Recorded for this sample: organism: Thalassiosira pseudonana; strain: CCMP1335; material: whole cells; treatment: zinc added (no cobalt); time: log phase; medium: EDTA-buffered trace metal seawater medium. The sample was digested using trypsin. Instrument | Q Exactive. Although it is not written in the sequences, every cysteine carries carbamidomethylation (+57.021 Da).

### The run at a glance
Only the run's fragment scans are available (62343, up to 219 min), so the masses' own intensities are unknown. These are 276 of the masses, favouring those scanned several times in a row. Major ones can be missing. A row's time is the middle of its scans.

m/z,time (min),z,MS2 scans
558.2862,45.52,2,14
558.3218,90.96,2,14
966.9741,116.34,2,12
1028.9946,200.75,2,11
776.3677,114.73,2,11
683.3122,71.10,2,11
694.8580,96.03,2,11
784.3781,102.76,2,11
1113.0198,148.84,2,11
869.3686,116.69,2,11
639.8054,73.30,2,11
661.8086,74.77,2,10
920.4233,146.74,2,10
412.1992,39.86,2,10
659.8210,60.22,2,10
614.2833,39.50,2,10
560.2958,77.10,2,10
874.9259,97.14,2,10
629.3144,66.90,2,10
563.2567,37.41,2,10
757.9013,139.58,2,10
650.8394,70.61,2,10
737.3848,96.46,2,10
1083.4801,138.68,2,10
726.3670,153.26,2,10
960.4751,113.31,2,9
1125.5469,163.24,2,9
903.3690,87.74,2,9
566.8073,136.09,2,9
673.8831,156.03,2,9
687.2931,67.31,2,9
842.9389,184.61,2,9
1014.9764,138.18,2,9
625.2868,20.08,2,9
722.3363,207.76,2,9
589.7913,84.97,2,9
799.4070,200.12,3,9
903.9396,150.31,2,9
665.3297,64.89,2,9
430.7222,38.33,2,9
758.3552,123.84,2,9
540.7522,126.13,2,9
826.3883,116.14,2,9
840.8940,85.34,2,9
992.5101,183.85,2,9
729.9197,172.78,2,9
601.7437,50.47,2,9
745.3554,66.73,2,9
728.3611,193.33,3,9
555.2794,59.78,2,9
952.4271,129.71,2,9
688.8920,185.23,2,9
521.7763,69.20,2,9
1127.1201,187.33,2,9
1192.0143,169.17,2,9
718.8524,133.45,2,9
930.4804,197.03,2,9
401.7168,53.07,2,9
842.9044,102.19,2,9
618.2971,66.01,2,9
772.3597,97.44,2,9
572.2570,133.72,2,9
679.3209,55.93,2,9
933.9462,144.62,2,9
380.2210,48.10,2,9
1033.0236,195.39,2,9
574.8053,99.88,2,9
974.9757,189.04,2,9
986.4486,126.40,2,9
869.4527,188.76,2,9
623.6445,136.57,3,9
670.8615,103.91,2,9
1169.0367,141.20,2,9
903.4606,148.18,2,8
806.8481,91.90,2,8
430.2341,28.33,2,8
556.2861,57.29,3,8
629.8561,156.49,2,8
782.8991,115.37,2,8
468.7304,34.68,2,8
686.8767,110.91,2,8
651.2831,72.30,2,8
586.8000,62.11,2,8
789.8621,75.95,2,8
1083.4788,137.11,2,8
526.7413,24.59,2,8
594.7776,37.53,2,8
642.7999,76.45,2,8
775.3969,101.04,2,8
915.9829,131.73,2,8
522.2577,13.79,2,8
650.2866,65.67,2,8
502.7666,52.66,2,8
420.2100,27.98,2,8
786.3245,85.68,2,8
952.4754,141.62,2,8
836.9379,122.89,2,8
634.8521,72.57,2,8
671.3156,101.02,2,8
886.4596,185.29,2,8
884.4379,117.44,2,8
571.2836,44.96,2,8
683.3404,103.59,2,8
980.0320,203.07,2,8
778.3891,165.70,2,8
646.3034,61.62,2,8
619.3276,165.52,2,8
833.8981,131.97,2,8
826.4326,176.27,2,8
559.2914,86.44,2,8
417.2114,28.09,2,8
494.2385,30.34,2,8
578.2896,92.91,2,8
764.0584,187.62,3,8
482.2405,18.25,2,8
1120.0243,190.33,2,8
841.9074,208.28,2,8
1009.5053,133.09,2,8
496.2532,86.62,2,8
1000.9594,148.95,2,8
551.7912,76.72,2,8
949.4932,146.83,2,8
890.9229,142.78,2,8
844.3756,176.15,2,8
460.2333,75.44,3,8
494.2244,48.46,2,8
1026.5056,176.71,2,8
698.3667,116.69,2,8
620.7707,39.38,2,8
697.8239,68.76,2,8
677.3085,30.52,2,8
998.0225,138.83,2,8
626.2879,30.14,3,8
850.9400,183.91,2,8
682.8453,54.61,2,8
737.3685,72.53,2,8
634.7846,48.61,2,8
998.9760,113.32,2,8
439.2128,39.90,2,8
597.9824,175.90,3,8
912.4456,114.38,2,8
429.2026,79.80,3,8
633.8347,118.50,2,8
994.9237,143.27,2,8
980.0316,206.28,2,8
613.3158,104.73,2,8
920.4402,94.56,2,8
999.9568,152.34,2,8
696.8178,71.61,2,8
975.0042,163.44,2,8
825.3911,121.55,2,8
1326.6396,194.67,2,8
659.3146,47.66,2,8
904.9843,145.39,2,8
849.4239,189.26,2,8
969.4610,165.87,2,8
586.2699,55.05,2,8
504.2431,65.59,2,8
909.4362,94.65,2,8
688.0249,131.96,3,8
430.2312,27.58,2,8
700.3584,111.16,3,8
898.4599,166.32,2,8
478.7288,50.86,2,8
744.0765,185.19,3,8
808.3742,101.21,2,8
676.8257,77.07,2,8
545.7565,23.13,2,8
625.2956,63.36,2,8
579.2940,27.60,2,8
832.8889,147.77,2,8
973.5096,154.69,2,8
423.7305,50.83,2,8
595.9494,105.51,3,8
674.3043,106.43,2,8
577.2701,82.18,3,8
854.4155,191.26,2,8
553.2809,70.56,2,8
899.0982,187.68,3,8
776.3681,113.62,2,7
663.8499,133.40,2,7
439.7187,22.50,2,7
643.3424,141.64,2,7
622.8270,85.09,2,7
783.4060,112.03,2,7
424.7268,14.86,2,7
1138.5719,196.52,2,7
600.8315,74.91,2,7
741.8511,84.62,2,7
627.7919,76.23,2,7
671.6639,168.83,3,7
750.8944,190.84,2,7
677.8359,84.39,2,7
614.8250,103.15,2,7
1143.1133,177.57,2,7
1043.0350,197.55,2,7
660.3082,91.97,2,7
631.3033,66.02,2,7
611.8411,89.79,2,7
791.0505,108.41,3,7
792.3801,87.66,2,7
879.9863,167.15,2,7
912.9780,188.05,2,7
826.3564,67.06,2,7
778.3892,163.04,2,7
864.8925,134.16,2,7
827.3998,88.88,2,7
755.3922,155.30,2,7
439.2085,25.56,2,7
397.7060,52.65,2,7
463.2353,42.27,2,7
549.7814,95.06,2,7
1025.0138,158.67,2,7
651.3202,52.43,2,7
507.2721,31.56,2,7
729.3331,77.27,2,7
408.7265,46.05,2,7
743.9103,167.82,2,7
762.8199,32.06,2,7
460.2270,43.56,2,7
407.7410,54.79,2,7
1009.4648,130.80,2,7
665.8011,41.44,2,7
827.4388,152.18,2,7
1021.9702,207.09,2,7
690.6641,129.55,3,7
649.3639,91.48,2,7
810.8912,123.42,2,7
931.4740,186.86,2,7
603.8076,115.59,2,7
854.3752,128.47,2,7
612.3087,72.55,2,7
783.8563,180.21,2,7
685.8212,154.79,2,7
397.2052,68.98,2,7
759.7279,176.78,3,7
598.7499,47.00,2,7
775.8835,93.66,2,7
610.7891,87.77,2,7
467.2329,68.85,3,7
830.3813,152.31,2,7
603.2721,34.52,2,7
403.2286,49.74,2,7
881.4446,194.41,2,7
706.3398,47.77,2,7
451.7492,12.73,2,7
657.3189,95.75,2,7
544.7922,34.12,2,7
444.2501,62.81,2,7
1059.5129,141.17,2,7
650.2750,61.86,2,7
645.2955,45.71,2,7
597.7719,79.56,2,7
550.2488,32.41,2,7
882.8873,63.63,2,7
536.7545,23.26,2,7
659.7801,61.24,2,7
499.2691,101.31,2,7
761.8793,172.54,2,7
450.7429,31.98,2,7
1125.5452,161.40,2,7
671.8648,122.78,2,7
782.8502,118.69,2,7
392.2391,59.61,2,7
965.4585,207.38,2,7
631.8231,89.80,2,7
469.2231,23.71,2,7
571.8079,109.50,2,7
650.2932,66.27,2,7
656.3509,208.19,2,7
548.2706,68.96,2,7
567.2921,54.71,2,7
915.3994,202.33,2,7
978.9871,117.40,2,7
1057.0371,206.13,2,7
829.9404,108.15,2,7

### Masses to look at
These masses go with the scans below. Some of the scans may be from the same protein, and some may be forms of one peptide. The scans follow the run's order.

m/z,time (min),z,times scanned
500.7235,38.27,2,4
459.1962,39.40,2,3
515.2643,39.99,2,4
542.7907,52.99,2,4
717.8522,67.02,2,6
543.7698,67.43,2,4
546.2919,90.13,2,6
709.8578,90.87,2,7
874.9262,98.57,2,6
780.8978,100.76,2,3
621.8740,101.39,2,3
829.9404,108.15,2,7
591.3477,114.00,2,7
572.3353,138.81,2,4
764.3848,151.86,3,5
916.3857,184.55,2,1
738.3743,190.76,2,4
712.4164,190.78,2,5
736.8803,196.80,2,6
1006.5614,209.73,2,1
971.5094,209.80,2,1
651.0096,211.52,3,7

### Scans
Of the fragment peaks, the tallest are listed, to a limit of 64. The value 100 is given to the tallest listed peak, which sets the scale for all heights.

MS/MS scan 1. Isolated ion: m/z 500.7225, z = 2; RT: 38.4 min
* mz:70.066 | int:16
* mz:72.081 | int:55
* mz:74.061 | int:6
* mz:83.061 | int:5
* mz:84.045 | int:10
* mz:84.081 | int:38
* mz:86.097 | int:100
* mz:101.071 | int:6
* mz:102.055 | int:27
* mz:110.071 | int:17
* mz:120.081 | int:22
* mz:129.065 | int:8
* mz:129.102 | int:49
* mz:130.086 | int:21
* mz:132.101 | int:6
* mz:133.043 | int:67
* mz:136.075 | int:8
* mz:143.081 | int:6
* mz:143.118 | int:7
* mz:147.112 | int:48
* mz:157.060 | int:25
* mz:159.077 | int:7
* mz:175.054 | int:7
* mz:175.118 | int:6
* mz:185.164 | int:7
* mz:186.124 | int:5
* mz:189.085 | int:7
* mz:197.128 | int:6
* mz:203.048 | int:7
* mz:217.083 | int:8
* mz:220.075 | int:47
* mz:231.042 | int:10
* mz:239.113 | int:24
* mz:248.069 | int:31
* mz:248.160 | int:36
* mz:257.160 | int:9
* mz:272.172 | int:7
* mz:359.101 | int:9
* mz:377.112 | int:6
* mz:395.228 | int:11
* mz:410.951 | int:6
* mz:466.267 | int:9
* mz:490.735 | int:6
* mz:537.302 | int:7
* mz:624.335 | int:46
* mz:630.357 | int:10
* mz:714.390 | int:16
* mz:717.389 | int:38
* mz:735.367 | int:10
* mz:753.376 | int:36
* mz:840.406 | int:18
Fragment ions: y1 +K (147.112); y2 +T (248.160); y3 +F (395.228); y4 +A (466.267); y5 +A (537.302); y6 +S (624.335); y7 +E (753.376); y8 +S (840.406); b2 +CS (248.069); b3 +E (377.112); y1-H2O (129.102); y1-NH3 (130.086); y7-H2O (735.367); b3-H2O (359.101); a1 (133.043); a2 (220.075); int(AA) (143.081); int(SA) (159.077); int(SE-CO) (189.085); int(SE) (217.083); imm(T) (74.061); imm(E-H2O) (84.045); imm(K-NH3) (84.081); imm(E) (102.055); imm(F) (120.081)
Assignment: CSESAAFTK, probability 0.99

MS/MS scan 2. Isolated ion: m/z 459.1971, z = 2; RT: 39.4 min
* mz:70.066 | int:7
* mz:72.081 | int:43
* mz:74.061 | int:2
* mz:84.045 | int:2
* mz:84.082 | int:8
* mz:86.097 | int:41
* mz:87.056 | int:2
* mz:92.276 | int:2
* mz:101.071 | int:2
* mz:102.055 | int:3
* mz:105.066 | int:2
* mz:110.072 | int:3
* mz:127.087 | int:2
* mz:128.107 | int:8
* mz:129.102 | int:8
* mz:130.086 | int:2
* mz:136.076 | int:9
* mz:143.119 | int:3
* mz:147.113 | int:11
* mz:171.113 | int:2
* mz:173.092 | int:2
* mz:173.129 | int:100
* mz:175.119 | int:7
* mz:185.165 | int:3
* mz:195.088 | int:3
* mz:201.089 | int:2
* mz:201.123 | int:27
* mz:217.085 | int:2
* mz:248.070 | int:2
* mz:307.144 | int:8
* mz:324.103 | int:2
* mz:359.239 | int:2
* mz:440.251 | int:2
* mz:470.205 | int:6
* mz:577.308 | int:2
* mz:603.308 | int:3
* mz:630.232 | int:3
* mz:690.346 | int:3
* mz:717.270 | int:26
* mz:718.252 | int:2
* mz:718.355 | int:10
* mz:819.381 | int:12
Fragment ions: y1 +K (147.113); y2 +C (307.144); y3 +Y (470.205); y4 +C (630.232); y5 +S (717.270); b2 +SL (201.123); y1-H2O (129.102); y1-NH3 (130.086); a2 (173.129); int(SC) (248.070); int(CY) (324.103); imm(K-NH3) (84.082); imm(L/I) (86.097); imm(Y) (136.076)
Assignment: SLSCYCK, probability 0.99

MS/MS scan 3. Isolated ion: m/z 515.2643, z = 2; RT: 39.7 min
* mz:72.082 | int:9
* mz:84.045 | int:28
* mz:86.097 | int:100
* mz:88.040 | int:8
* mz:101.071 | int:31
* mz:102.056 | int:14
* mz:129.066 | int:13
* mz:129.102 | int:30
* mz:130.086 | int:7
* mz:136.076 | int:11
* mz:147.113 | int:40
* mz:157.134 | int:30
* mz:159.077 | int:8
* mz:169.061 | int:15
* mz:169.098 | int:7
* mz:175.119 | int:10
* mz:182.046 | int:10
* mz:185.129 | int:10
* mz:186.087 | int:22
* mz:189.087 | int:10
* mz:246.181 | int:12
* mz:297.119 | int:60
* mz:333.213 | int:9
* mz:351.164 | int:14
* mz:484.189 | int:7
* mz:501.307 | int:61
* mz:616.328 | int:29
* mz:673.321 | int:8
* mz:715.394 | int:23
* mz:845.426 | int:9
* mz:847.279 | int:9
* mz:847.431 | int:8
Fragment ions: y1 +K (147.113); y2 +V (246.181); y3 +S (333.213); y5 +PA (501.307); y6 +D (616.328); y7 +V (715.394); y1-H2O (129.102); y1-NH3 (130.086); b2-H2O (169.061); b3-H2O (297.119); a1 (102.056); a2 (159.077); int(PA) (169.098); int(GQ) (186.087); imm(V) (72.082); imm(E-H2O) (84.045); imm(D) (88.040); imm(Q) (101.071)
Assignment: EGQVDPASVK, probability 0.98

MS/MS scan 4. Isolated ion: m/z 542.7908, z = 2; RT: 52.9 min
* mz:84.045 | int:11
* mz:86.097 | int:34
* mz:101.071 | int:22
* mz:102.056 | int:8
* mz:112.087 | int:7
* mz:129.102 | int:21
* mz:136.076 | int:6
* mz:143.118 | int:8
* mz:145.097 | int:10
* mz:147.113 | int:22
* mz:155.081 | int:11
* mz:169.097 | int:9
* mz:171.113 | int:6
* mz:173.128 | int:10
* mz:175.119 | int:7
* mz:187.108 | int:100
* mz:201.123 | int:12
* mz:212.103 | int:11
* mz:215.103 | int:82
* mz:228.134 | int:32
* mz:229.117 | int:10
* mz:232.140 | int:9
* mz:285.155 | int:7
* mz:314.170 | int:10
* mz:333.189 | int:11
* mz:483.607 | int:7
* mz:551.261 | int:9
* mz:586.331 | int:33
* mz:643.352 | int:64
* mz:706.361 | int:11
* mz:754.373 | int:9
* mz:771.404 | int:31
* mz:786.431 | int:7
Fragment ions: y1 +R (175.119); y2 +G (232.140); y3 +T (333.189); y6 +PGV (586.331); y7 +G (643.352); y8 +Q (771.404); b2 +DV (215.103); b3 +V (314.170); y6-NH3 2+ (285.155); y8-NH3 (754.373); a2 (187.108); int(GP) (155.081); int(VT-CO) (173.128); int(VT) (201.123); int(GPG) (212.103); int(VQ) (228.134); imm(Q-NH3) (84.045); imm(Q) (101.071); imm(R-NH3) (112.087)
Assignment: DVVQGPGVTGR, probability 0.99

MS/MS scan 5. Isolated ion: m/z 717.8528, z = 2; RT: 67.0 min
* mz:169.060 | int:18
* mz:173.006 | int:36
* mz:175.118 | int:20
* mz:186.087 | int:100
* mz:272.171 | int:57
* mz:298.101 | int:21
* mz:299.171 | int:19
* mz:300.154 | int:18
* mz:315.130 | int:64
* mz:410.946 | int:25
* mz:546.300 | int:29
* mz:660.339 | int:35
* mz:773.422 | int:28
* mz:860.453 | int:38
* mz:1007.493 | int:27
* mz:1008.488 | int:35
Fragment ions: y1 +R (175.118); y5 (546.300); y6 +N (660.339); y7 +I (773.422); y8 +S (860.453); y9 +M[+15.9949] (1007.493); b2 +GQ (186.087); b3 +E (315.130); b2-NH3 (169.060); b3-NH3 (298.101); y9 13C (1008.488)
Assignment: GQEIM[+15.9949]SINGTNVR, probability 0.99

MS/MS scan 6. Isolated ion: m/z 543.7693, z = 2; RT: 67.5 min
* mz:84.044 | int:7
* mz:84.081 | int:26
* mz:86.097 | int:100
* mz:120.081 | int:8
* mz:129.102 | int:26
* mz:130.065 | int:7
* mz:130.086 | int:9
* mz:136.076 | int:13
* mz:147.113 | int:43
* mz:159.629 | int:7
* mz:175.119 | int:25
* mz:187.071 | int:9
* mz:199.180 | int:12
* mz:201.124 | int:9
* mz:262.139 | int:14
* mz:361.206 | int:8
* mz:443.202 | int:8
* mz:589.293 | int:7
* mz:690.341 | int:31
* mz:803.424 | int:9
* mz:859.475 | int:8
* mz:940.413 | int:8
Fragment ions: none made
Assignment: not identified

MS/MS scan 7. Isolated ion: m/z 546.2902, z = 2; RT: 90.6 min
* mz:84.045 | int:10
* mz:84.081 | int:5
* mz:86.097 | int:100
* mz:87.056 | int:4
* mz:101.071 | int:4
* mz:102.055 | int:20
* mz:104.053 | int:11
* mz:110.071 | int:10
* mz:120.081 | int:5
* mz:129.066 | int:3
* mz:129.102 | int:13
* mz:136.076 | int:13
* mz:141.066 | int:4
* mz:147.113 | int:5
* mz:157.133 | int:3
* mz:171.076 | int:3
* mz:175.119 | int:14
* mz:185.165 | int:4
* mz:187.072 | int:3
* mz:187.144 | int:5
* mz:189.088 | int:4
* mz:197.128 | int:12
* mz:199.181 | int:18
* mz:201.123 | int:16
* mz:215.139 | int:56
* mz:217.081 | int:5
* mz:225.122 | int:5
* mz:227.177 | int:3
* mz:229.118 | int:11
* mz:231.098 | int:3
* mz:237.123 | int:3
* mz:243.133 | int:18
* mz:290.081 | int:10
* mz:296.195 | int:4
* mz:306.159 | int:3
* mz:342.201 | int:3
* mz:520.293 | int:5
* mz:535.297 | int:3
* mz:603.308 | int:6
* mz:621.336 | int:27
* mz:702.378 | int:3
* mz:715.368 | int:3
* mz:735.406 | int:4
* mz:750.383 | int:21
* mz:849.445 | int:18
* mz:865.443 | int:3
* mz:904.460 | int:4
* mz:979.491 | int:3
Fragment ions: y1 +R (175.119); y2 +M (306.159); y4 +TI (520.293); y5 +T (621.336); y6 +E (750.383); y7 +V (849.445); b2 +EI (243.133); b3 +V (342.201); b2-H2O (225.122); a1 (102.055); a2 (215.139); int(VE-CO) (201.123); int(VE) (229.118); int(ET) (231.098); imm(E-H2O) (84.045); imm(L/I) (86.097); imm(M) (104.053)
Assignment: EIVETTIMR, probability 0.99

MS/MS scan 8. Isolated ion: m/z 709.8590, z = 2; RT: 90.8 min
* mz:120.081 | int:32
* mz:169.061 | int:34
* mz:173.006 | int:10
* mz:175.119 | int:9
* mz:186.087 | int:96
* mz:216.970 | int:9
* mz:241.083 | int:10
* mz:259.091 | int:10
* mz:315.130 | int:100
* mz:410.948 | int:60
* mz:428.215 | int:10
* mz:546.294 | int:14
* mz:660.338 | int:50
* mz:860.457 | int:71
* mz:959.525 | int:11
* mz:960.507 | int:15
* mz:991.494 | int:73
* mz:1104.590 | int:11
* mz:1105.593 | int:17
Relative to scan 5, this peptide measures about 15.99 Da lighter. Recurring here: scan 5's b2, b3, y1, y5, y6 and y8. Moved by the same mass: that scan's y9 to 991.494.
Fragment ions: y1 +R (175.119); y5 (546.294); y6 +N (660.338); y8 +SI (860.457); y9 +M (991.494); y10 +I (1104.590); b2 +GQ (186.087); b3 +E (315.130); b4 +I (428.215); b2-NH3 (169.061)
Assignment: GQEIMSINGTNVR, probability 0.99

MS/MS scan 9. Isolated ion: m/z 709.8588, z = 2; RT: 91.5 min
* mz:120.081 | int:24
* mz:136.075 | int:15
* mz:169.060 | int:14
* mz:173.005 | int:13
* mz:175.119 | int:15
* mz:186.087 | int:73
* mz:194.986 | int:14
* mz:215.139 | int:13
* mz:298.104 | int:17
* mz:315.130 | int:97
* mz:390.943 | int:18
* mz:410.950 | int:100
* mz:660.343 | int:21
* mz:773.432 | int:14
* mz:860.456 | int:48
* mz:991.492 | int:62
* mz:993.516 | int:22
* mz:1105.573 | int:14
Same precursor as scan 8. Recurring here: scan 8's b2, b3, y1, y6, y8 and y9.
Fragment ions: y1 +R (175.119); y6 (660.343); y7 +I (773.432); y8 +S (860.456); y9 +M (991.492); b2 +GQ (186.087); b3 +E (315.130); b2-NH3 (169.060); b3-NH3 (298.104)
Assignment: GQEIMSINGTNVR, probability 0.99

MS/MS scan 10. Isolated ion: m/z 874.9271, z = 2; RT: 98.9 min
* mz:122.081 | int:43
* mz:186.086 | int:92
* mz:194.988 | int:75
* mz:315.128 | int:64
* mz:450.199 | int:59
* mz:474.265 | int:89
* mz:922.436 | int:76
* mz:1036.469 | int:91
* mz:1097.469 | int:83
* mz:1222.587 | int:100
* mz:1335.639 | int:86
Fragment ions: y4 (450.199); y9 (922.436); y10 +N (1036.469); y13 +LSV (1335.639); b2 +GQ (186.086); b3 +E (315.128)
Assignment: GQEVLSVNGTSVQGMDK, probability 0.90

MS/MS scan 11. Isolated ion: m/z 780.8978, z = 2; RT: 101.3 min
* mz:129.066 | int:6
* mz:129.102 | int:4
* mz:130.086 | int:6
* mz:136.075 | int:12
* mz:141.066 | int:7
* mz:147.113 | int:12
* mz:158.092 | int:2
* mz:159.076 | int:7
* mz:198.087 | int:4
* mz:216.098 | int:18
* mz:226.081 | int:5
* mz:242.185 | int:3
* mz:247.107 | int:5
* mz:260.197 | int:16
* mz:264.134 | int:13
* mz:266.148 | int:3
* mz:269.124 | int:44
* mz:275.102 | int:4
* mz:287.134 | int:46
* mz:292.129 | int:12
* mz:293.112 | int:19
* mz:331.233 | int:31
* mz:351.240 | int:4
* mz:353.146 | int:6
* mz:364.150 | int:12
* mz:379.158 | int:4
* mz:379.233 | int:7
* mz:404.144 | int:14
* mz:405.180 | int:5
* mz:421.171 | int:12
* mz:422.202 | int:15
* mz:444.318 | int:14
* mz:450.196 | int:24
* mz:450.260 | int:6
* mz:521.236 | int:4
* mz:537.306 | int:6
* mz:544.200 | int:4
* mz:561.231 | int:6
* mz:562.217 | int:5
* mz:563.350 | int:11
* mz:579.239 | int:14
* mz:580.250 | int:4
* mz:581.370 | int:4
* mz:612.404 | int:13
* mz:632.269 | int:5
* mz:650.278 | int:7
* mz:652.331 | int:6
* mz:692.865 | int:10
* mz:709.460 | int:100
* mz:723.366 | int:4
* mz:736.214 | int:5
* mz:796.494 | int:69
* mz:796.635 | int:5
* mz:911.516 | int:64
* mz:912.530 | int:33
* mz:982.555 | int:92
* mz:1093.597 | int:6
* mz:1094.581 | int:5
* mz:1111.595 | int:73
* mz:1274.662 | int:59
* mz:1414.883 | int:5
Fragment ions: y1 +K (147.113); y2 +L (260.197); y3 +A (331.233); y4 +L (444.318); y6 +PA (612.404); y7 +P (709.460); y8 +S (796.494); y9 +D (911.516); y10 +A (982.555); y11 +E (1111.595); y12 +Y (1274.662); b2 +AS (159.076); b3 +Q (287.134); b4 +Y (450.196); b5 +E (579.239); b6 +A (650.278); y1-H2O (129.102); y1-NH3 (130.086); y2-H2O (242.185); y11-H2O (1093.597); y11-NH3 (1094.581); y13-H2O 2+ (692.865); b2-H2O (141.066); b3-H2O (269.124); b5-H2O (561.231); b5-NH3 (562.217); b6-H2O (632.269); a4 (422.202); int(SQ-H2O) (198.087); int(SQ) (216.098); int(QY-CO) (264.134); int(PPA) (266.148); int(YE-H2O) (275.102); int(QY) (292.129); int(YE) (293.112); int(YEA) (364.150); int(SQY) (379.158); int(PPAL) (379.233); int(QYE) (421.171); int(PPALAL) (563.350); imm(Y) (136.075)
Assignment: ASQYEADSPPALALK, probability 0.99

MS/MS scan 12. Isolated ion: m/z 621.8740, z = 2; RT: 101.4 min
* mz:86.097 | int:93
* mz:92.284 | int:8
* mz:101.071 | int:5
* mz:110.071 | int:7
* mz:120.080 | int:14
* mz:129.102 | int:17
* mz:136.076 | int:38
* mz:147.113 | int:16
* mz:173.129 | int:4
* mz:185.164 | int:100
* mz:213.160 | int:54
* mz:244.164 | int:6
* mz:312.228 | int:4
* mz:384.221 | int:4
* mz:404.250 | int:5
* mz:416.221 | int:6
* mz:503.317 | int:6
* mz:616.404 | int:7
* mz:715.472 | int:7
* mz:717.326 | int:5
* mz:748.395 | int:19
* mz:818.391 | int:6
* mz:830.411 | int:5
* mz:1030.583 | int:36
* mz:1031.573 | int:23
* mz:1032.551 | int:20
Fragment ions: y1 +K (147.113); y4 +ASV (404.250); y5 +V (503.317); y6 +I (616.404); y7 +V (715.472); y11 (1030.583); b2 +VL (213.160); b4 +GN (384.221); y1-H2O (129.102); a2 (185.164); int(VIV) (312.228); imm(L/I) (86.097)
Assignment: VLGNGSVIVASVK, probability 0.99

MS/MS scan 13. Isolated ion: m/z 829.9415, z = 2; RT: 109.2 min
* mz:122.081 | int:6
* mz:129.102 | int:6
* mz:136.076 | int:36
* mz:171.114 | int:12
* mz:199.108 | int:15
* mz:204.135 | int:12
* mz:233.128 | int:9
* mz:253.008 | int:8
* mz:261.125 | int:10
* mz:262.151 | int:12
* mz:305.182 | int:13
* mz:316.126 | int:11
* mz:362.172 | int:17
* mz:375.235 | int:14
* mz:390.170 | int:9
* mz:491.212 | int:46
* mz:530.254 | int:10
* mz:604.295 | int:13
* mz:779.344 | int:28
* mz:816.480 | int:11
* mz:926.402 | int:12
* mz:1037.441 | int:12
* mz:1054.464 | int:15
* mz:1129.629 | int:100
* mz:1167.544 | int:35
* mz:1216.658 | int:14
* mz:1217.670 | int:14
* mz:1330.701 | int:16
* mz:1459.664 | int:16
Fragment ions: y2 +SR (262.151); y3 +L (375.235); y7 (816.480); y10 +PTD (1129.629); y11 +S (1216.658); y12 +N (1330.701); b5 (530.254); int(NNS) (316.126); y11 13C (1217.670)
Assignment: ITNNSPTDTVQLLSR, probability 0.90
Probably co-isolated: TPYEIQFTDEETGK/2 at m/z 829.38, with b2 (199.108); y2 (204.135); y3 (305.182); b3 (362.172); b4 (491.212); b5 (604.295); y7 (779.344); y9 (1054.464); y12 (1459.664)

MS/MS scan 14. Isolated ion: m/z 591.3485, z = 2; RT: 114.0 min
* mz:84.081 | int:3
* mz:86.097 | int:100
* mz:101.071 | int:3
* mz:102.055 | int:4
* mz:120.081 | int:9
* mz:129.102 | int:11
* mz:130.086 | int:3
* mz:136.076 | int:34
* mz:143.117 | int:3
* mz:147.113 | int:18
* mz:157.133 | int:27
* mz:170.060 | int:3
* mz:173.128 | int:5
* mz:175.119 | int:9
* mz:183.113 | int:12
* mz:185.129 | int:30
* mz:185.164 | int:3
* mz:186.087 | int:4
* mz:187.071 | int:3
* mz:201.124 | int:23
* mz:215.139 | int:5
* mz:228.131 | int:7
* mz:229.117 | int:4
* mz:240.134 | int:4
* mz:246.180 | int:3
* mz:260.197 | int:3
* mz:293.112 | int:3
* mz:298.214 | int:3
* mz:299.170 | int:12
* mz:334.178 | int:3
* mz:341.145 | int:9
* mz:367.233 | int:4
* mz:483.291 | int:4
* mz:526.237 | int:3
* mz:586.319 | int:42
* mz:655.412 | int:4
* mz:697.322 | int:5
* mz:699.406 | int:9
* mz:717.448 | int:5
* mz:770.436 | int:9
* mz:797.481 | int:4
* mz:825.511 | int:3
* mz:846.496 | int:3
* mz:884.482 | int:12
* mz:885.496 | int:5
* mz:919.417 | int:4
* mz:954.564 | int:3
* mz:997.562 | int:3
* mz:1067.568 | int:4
Fragment ions: y1 +K (147.113); y2 +V (246.180); y6 (586.319); y7 +L (699.406); y8 +A (770.436); y9 +N (884.482); y10 +L (997.562); b2 +AL (185.129); b3 +L (298.214); b5 +NA (483.291); y1-H2O (129.102); y1-NH3 (130.086); a2 (157.133); int(NA) (186.087); int(LNA) (299.170); int(PAGD) (341.145); imm(K-NH3) (84.081); imm(L/I) (86.097)
Assignment: ALLNALPAGDVK, probability 0.99

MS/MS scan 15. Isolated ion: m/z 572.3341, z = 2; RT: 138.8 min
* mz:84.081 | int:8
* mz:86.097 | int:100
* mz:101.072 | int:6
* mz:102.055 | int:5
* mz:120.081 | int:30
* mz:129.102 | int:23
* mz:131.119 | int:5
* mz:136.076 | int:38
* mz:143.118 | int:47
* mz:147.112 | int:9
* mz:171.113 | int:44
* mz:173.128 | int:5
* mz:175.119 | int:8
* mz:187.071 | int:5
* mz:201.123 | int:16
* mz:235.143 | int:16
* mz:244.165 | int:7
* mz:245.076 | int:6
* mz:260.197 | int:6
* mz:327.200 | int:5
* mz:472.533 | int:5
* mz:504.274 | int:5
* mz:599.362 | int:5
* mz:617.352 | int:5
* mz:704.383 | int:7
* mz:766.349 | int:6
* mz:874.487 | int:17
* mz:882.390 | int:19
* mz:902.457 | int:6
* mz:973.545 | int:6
Fragment ions: y1 +K (147.112); y2 +I (260.197); y5 +LED (617.352); y6 +S (704.383); y8 +GL (874.487); y9 +V (973.545); b2 +AV (171.113); b4 +VG (327.200); y1-H2O (129.102); a2 (143.118); int(LS-CO) (173.128); int(LS) (201.123); int(ED) (245.076); imm(K-NH3) (84.081); imm(L/I) (86.097); imm(E) (102.055)
Assignment: AVVGLSLEDIK, probability 0.99

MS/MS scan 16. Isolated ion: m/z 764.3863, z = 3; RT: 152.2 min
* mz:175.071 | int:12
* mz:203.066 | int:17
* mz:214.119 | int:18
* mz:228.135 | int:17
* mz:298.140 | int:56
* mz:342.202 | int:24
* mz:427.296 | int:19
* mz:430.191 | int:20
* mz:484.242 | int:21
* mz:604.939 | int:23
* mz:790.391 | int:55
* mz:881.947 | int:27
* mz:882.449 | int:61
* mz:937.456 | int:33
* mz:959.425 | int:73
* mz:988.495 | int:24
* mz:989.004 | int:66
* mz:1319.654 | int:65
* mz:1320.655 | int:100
Fragment ions: y7 (790.391); y8 +F (937.456); y12 (1319.654); y16 2+ (881.947); y18 2+ +NV (988.495); b2 +DS (203.066); b4 +IN (430.191); b3-H2O (298.140); a2 (175.071); int(NV) (214.119); int(IN) (228.135); y12 13C (1320.655)
Assignment: DSINVESVKPDGIFGNTELEK, probability 0.90

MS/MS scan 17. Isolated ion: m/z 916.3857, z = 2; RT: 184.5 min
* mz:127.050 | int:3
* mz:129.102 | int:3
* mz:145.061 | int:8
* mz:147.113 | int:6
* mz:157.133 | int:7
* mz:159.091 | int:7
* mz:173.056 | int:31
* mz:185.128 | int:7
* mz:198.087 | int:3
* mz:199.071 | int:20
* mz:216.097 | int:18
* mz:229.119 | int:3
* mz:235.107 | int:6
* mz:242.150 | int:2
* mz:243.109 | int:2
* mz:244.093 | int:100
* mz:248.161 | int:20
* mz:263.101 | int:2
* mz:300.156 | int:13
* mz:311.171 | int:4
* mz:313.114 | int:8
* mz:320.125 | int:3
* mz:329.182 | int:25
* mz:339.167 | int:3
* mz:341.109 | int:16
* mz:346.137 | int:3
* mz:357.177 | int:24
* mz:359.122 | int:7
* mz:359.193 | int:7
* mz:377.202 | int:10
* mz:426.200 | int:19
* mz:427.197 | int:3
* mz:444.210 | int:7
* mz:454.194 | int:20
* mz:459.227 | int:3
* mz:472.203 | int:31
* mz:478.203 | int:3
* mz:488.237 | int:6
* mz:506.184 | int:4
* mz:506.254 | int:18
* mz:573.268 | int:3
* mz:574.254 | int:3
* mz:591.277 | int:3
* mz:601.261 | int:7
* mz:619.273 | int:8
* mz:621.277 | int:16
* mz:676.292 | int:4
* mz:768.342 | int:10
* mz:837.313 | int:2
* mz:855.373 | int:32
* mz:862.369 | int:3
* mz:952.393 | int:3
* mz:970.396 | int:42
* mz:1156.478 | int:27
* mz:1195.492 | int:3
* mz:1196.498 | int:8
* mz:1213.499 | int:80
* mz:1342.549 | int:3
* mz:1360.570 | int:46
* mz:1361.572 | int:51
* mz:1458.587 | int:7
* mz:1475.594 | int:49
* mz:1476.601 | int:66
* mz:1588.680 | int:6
Fragment ions: none made
Assignment: unassigned

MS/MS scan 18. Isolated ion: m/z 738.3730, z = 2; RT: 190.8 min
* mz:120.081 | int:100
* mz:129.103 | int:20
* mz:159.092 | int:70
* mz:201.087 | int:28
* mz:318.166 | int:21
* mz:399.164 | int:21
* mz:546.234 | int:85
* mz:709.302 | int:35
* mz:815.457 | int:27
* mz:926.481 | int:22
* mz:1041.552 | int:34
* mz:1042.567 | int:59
Fragment ions: y7 (815.457); y9 +PE (1041.552); b2 +EA (201.087); y8-H2O (926.481); imm(F) (120.081)
Assignment: EAFSPEAVEDLLR, probability 0.90

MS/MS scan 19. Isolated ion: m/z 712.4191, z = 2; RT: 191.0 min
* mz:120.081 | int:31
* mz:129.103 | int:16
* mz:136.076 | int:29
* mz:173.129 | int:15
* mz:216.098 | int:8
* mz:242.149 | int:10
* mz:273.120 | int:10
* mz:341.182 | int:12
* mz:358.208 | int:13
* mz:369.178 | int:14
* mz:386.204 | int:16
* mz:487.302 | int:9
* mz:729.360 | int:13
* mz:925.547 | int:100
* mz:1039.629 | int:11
Fragment ions: y4 (487.302); y6 2+ +LD (358.208); y8 +PL (925.547); b2 +QS (216.098); b3 +G (273.120); b4 +I (386.204); b4-NH3 (369.178)
Assignment: QSGIIPLLDLAQR, probability 0.99

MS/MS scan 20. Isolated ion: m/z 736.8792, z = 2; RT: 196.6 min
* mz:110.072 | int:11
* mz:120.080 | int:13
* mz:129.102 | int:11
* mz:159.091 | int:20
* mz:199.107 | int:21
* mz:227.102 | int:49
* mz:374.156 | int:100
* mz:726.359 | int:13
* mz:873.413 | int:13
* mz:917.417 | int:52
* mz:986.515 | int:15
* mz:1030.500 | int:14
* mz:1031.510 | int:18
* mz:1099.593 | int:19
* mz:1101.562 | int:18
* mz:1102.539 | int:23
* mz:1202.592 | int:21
Fragment ions: y3 +PEE (374.156); y8 (1031.510); y9 +A (1102.539); b7 (726.359); b8 +F (873.413); b9 +I (986.515); b10 +L (1099.593); int(PE-CO) (199.107); int(PE) (227.102); imm(H) (110.072); imm(F) (120.080)
Assignment: AELGAFHFILPEE, probability 0.90

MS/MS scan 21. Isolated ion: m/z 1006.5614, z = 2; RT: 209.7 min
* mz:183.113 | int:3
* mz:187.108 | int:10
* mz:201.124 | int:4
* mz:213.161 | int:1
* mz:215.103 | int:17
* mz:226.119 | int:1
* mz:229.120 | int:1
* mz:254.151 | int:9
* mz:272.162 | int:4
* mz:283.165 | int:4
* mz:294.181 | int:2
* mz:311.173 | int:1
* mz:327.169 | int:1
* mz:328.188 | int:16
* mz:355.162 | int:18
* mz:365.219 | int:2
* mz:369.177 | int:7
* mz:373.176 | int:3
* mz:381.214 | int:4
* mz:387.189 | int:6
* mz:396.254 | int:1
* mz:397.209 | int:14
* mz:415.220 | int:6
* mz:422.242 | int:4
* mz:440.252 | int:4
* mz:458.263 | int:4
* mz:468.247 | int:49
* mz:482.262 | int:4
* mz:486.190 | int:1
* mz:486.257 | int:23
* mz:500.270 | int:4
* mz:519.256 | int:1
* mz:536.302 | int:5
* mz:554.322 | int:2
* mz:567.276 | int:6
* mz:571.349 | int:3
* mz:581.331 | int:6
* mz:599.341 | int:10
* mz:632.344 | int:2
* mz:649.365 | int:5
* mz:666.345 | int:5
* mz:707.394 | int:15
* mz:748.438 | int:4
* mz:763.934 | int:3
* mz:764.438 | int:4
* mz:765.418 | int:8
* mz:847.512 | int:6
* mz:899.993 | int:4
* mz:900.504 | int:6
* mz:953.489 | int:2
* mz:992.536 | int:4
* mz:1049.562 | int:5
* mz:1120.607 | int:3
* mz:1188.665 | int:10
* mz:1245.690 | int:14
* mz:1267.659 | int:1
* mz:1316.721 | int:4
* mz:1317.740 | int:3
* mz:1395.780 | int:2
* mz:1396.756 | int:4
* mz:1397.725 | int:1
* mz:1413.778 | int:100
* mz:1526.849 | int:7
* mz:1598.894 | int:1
Fragment ions: y2 +FK (294.181); y3 +A (365.219); y5 +SD (567.276); y6 +V (666.345); y7 +V (765.418); y9 +NI (992.536); y11 +PV (1188.665); y12 +G (1245.690); y13 +A (1316.721); y14 +P (1413.778); y14 2+ (707.394); y15 +L (1526.849); y15 2+ (763.934); b2 +DV (215.103); b3 +L (328.188); b4 +S (415.220); b5 +A (486.257); b6 +L (599.341); y14-H2O (1395.780); y14-NH3 (1396.756); b4-H2O (397.209); b5-H2O (468.247); b6-H2O (581.331); a2 (187.108); a5 (458.263); a6 (571.349); int(LS-H2O) (183.113); int(LS) (201.124); int(VL) (213.161); int(PAG) (226.119); int(GPV) (254.151); int(LSA) (272.162); int(PVN) (311.173); int(VSDA) (373.176); int(PAGPV) (422.242); y15 2+ 13C (764.438)
Assignment: DVLSALPAGPVNIVVSDAFK, probability 0.99

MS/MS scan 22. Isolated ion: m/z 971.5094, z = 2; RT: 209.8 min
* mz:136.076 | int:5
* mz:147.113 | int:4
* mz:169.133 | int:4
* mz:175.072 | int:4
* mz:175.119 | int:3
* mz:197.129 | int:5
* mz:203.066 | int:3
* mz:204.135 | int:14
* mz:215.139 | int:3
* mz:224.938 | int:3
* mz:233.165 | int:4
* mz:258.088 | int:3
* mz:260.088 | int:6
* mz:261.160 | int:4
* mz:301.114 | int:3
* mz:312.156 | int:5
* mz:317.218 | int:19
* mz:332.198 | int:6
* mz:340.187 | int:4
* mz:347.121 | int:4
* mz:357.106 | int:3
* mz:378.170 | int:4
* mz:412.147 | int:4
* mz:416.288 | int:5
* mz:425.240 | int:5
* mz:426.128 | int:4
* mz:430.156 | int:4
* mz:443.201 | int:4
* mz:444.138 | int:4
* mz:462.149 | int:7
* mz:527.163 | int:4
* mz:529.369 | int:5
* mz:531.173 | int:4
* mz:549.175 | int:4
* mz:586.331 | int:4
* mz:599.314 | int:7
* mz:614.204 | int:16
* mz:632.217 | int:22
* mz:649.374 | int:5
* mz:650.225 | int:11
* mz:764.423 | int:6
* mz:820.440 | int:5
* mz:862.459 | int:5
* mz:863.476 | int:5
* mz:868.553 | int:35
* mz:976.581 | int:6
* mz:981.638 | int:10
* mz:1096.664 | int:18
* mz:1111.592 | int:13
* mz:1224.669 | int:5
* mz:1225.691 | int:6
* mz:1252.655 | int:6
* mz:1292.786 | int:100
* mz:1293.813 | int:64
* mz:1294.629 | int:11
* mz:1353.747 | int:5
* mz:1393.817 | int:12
Fragment ions: y1 +K (147.113); y2 +G (204.135); y3 +L (317.218); y4 +V (416.288); y5 +L (529.369); y8 +PLE (868.553); y9 +L (981.638); y10 +D (1096.664); y12 +PV (1292.786); y13 +T (1393.817); b2 +DS (203.066); b5 +SDG (462.149); b6 +S (549.175); b7 +T (650.225); b5-H2O (444.138); b6-H2O (531.173); b7-H2O (632.217); a2 (175.072); int(PV-CO) (169.133); int(PV) (197.129); int(SDG) (260.088); int(PVD) (312.156); int(PLE) (340.187); int(SSDG) (347.121); int(PVDL) (425.240)
Assignment: DSSDGSTPVDLPLELVLGK, probability 0.90

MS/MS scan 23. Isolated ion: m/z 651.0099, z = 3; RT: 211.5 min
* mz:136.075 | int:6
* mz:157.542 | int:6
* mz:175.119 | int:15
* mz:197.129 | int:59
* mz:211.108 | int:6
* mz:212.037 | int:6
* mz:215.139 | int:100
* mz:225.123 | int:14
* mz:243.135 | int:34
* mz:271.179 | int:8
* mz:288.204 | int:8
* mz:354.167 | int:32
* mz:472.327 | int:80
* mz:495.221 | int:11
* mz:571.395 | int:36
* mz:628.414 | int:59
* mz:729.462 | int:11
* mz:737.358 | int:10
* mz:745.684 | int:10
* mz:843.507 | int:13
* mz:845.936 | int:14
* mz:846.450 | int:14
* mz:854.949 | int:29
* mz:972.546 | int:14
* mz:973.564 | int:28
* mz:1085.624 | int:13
Fragment ions: none made
Assignment: no reliable match

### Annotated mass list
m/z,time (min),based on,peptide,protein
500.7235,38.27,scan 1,CSESAAFTK,psaF
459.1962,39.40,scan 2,SLSCYCK,PDZ domain-containing protein (B8BWS4)
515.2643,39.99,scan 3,EGQVDPASVK,NADH dehydrogenase (B8C704)
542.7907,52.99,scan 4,DVVQGPGVTGR,ApaG domain-containing protein (B8C306)
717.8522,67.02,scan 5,GQEIM[+15.9949]SINGTNVR,PDZ domain-containing protein (B8BWS4)
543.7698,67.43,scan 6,unlabelled,-
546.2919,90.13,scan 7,EIVETTIMR,PDZ domain-containing protein (B8BWS4)
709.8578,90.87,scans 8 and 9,GQEIMSINGTNVR,PDZ domain-containing protein (B8BWS4)
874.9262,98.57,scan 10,GQEVLSVNGTSVQGMDK,PDZ domain-containing protein (B8BWS4)
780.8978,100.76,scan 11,ASQYEADSPPALALK,psaF
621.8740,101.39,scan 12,VLGNGSVIVASVK,PDZ domain-containing protein (B8BWS4)
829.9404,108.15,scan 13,ITNNSPTDTVQLLSR,ApaG domain-containing protein (B8C306)
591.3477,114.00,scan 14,ALLNALPAGDVK,PDZ domain-containing protein (B8BWS4)
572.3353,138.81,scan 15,AVVGLSLEDIK,RL24
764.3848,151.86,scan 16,DSINVESVKPDGIFGNTELEK,PDZ domain-containing protein (B8BWS4)
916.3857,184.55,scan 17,unlabelled,-
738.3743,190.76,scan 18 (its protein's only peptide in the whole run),EAFSPEAVEDLLR,APA1 (rests on one peptide)
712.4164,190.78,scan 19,QSGIIPLLDLAQR,NADH dehydrogenase (B8C704)
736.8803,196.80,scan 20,AELGAFHFILPEE,ApaG domain-containing protein (B8C306)
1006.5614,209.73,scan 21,DVLSALPAGPVNIVVSDAFK,PDZ domain-containing protein (B8BWS4)
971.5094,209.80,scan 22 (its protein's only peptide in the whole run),DSSDGSTPVDLPLELVLGK,Phosphoribosylformylglycinamidine synthase (B8CE77) (rests on one peptide)
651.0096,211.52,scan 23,unlabelled,-

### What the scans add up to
- Scans 1 and 11: 2 peptides of Photosystem I reaction center subunit III (psaF, A0T0V0, Thalassiosira pseudonana). These scans cover residues 32-40 and 53-67 of its 185 residues.
- Scans 2, 5, 7, 8, 9, 10, 12, 14, 16 and 21: 8 peptides of PDZ domain-containing protein (THAPSDRAFT_21595, B8BWS4, Thalassiosira pseudonana). These scans cover residues 86-92, 558-566, 584-596, 788-804, 859-892, 901-920 and 992-1003 of its 1129 residues.
- Scans 3 and 19: 2 peptides of NADH dehydrogenase (THAPSDRAFT_26002, B8C704, Thalassiosira pseudonana). These scans cover residues 68-80 and 247-256 of its 261 residues.
- Scans 4, 13 and 20: 3 peptides of ApaG domain-containing protein (THAPSDRAFT_22763, B8C306, Thalassiosira pseudonana). These scans cover residues 501-515, 747-757 and 814-826 of its 826 residues.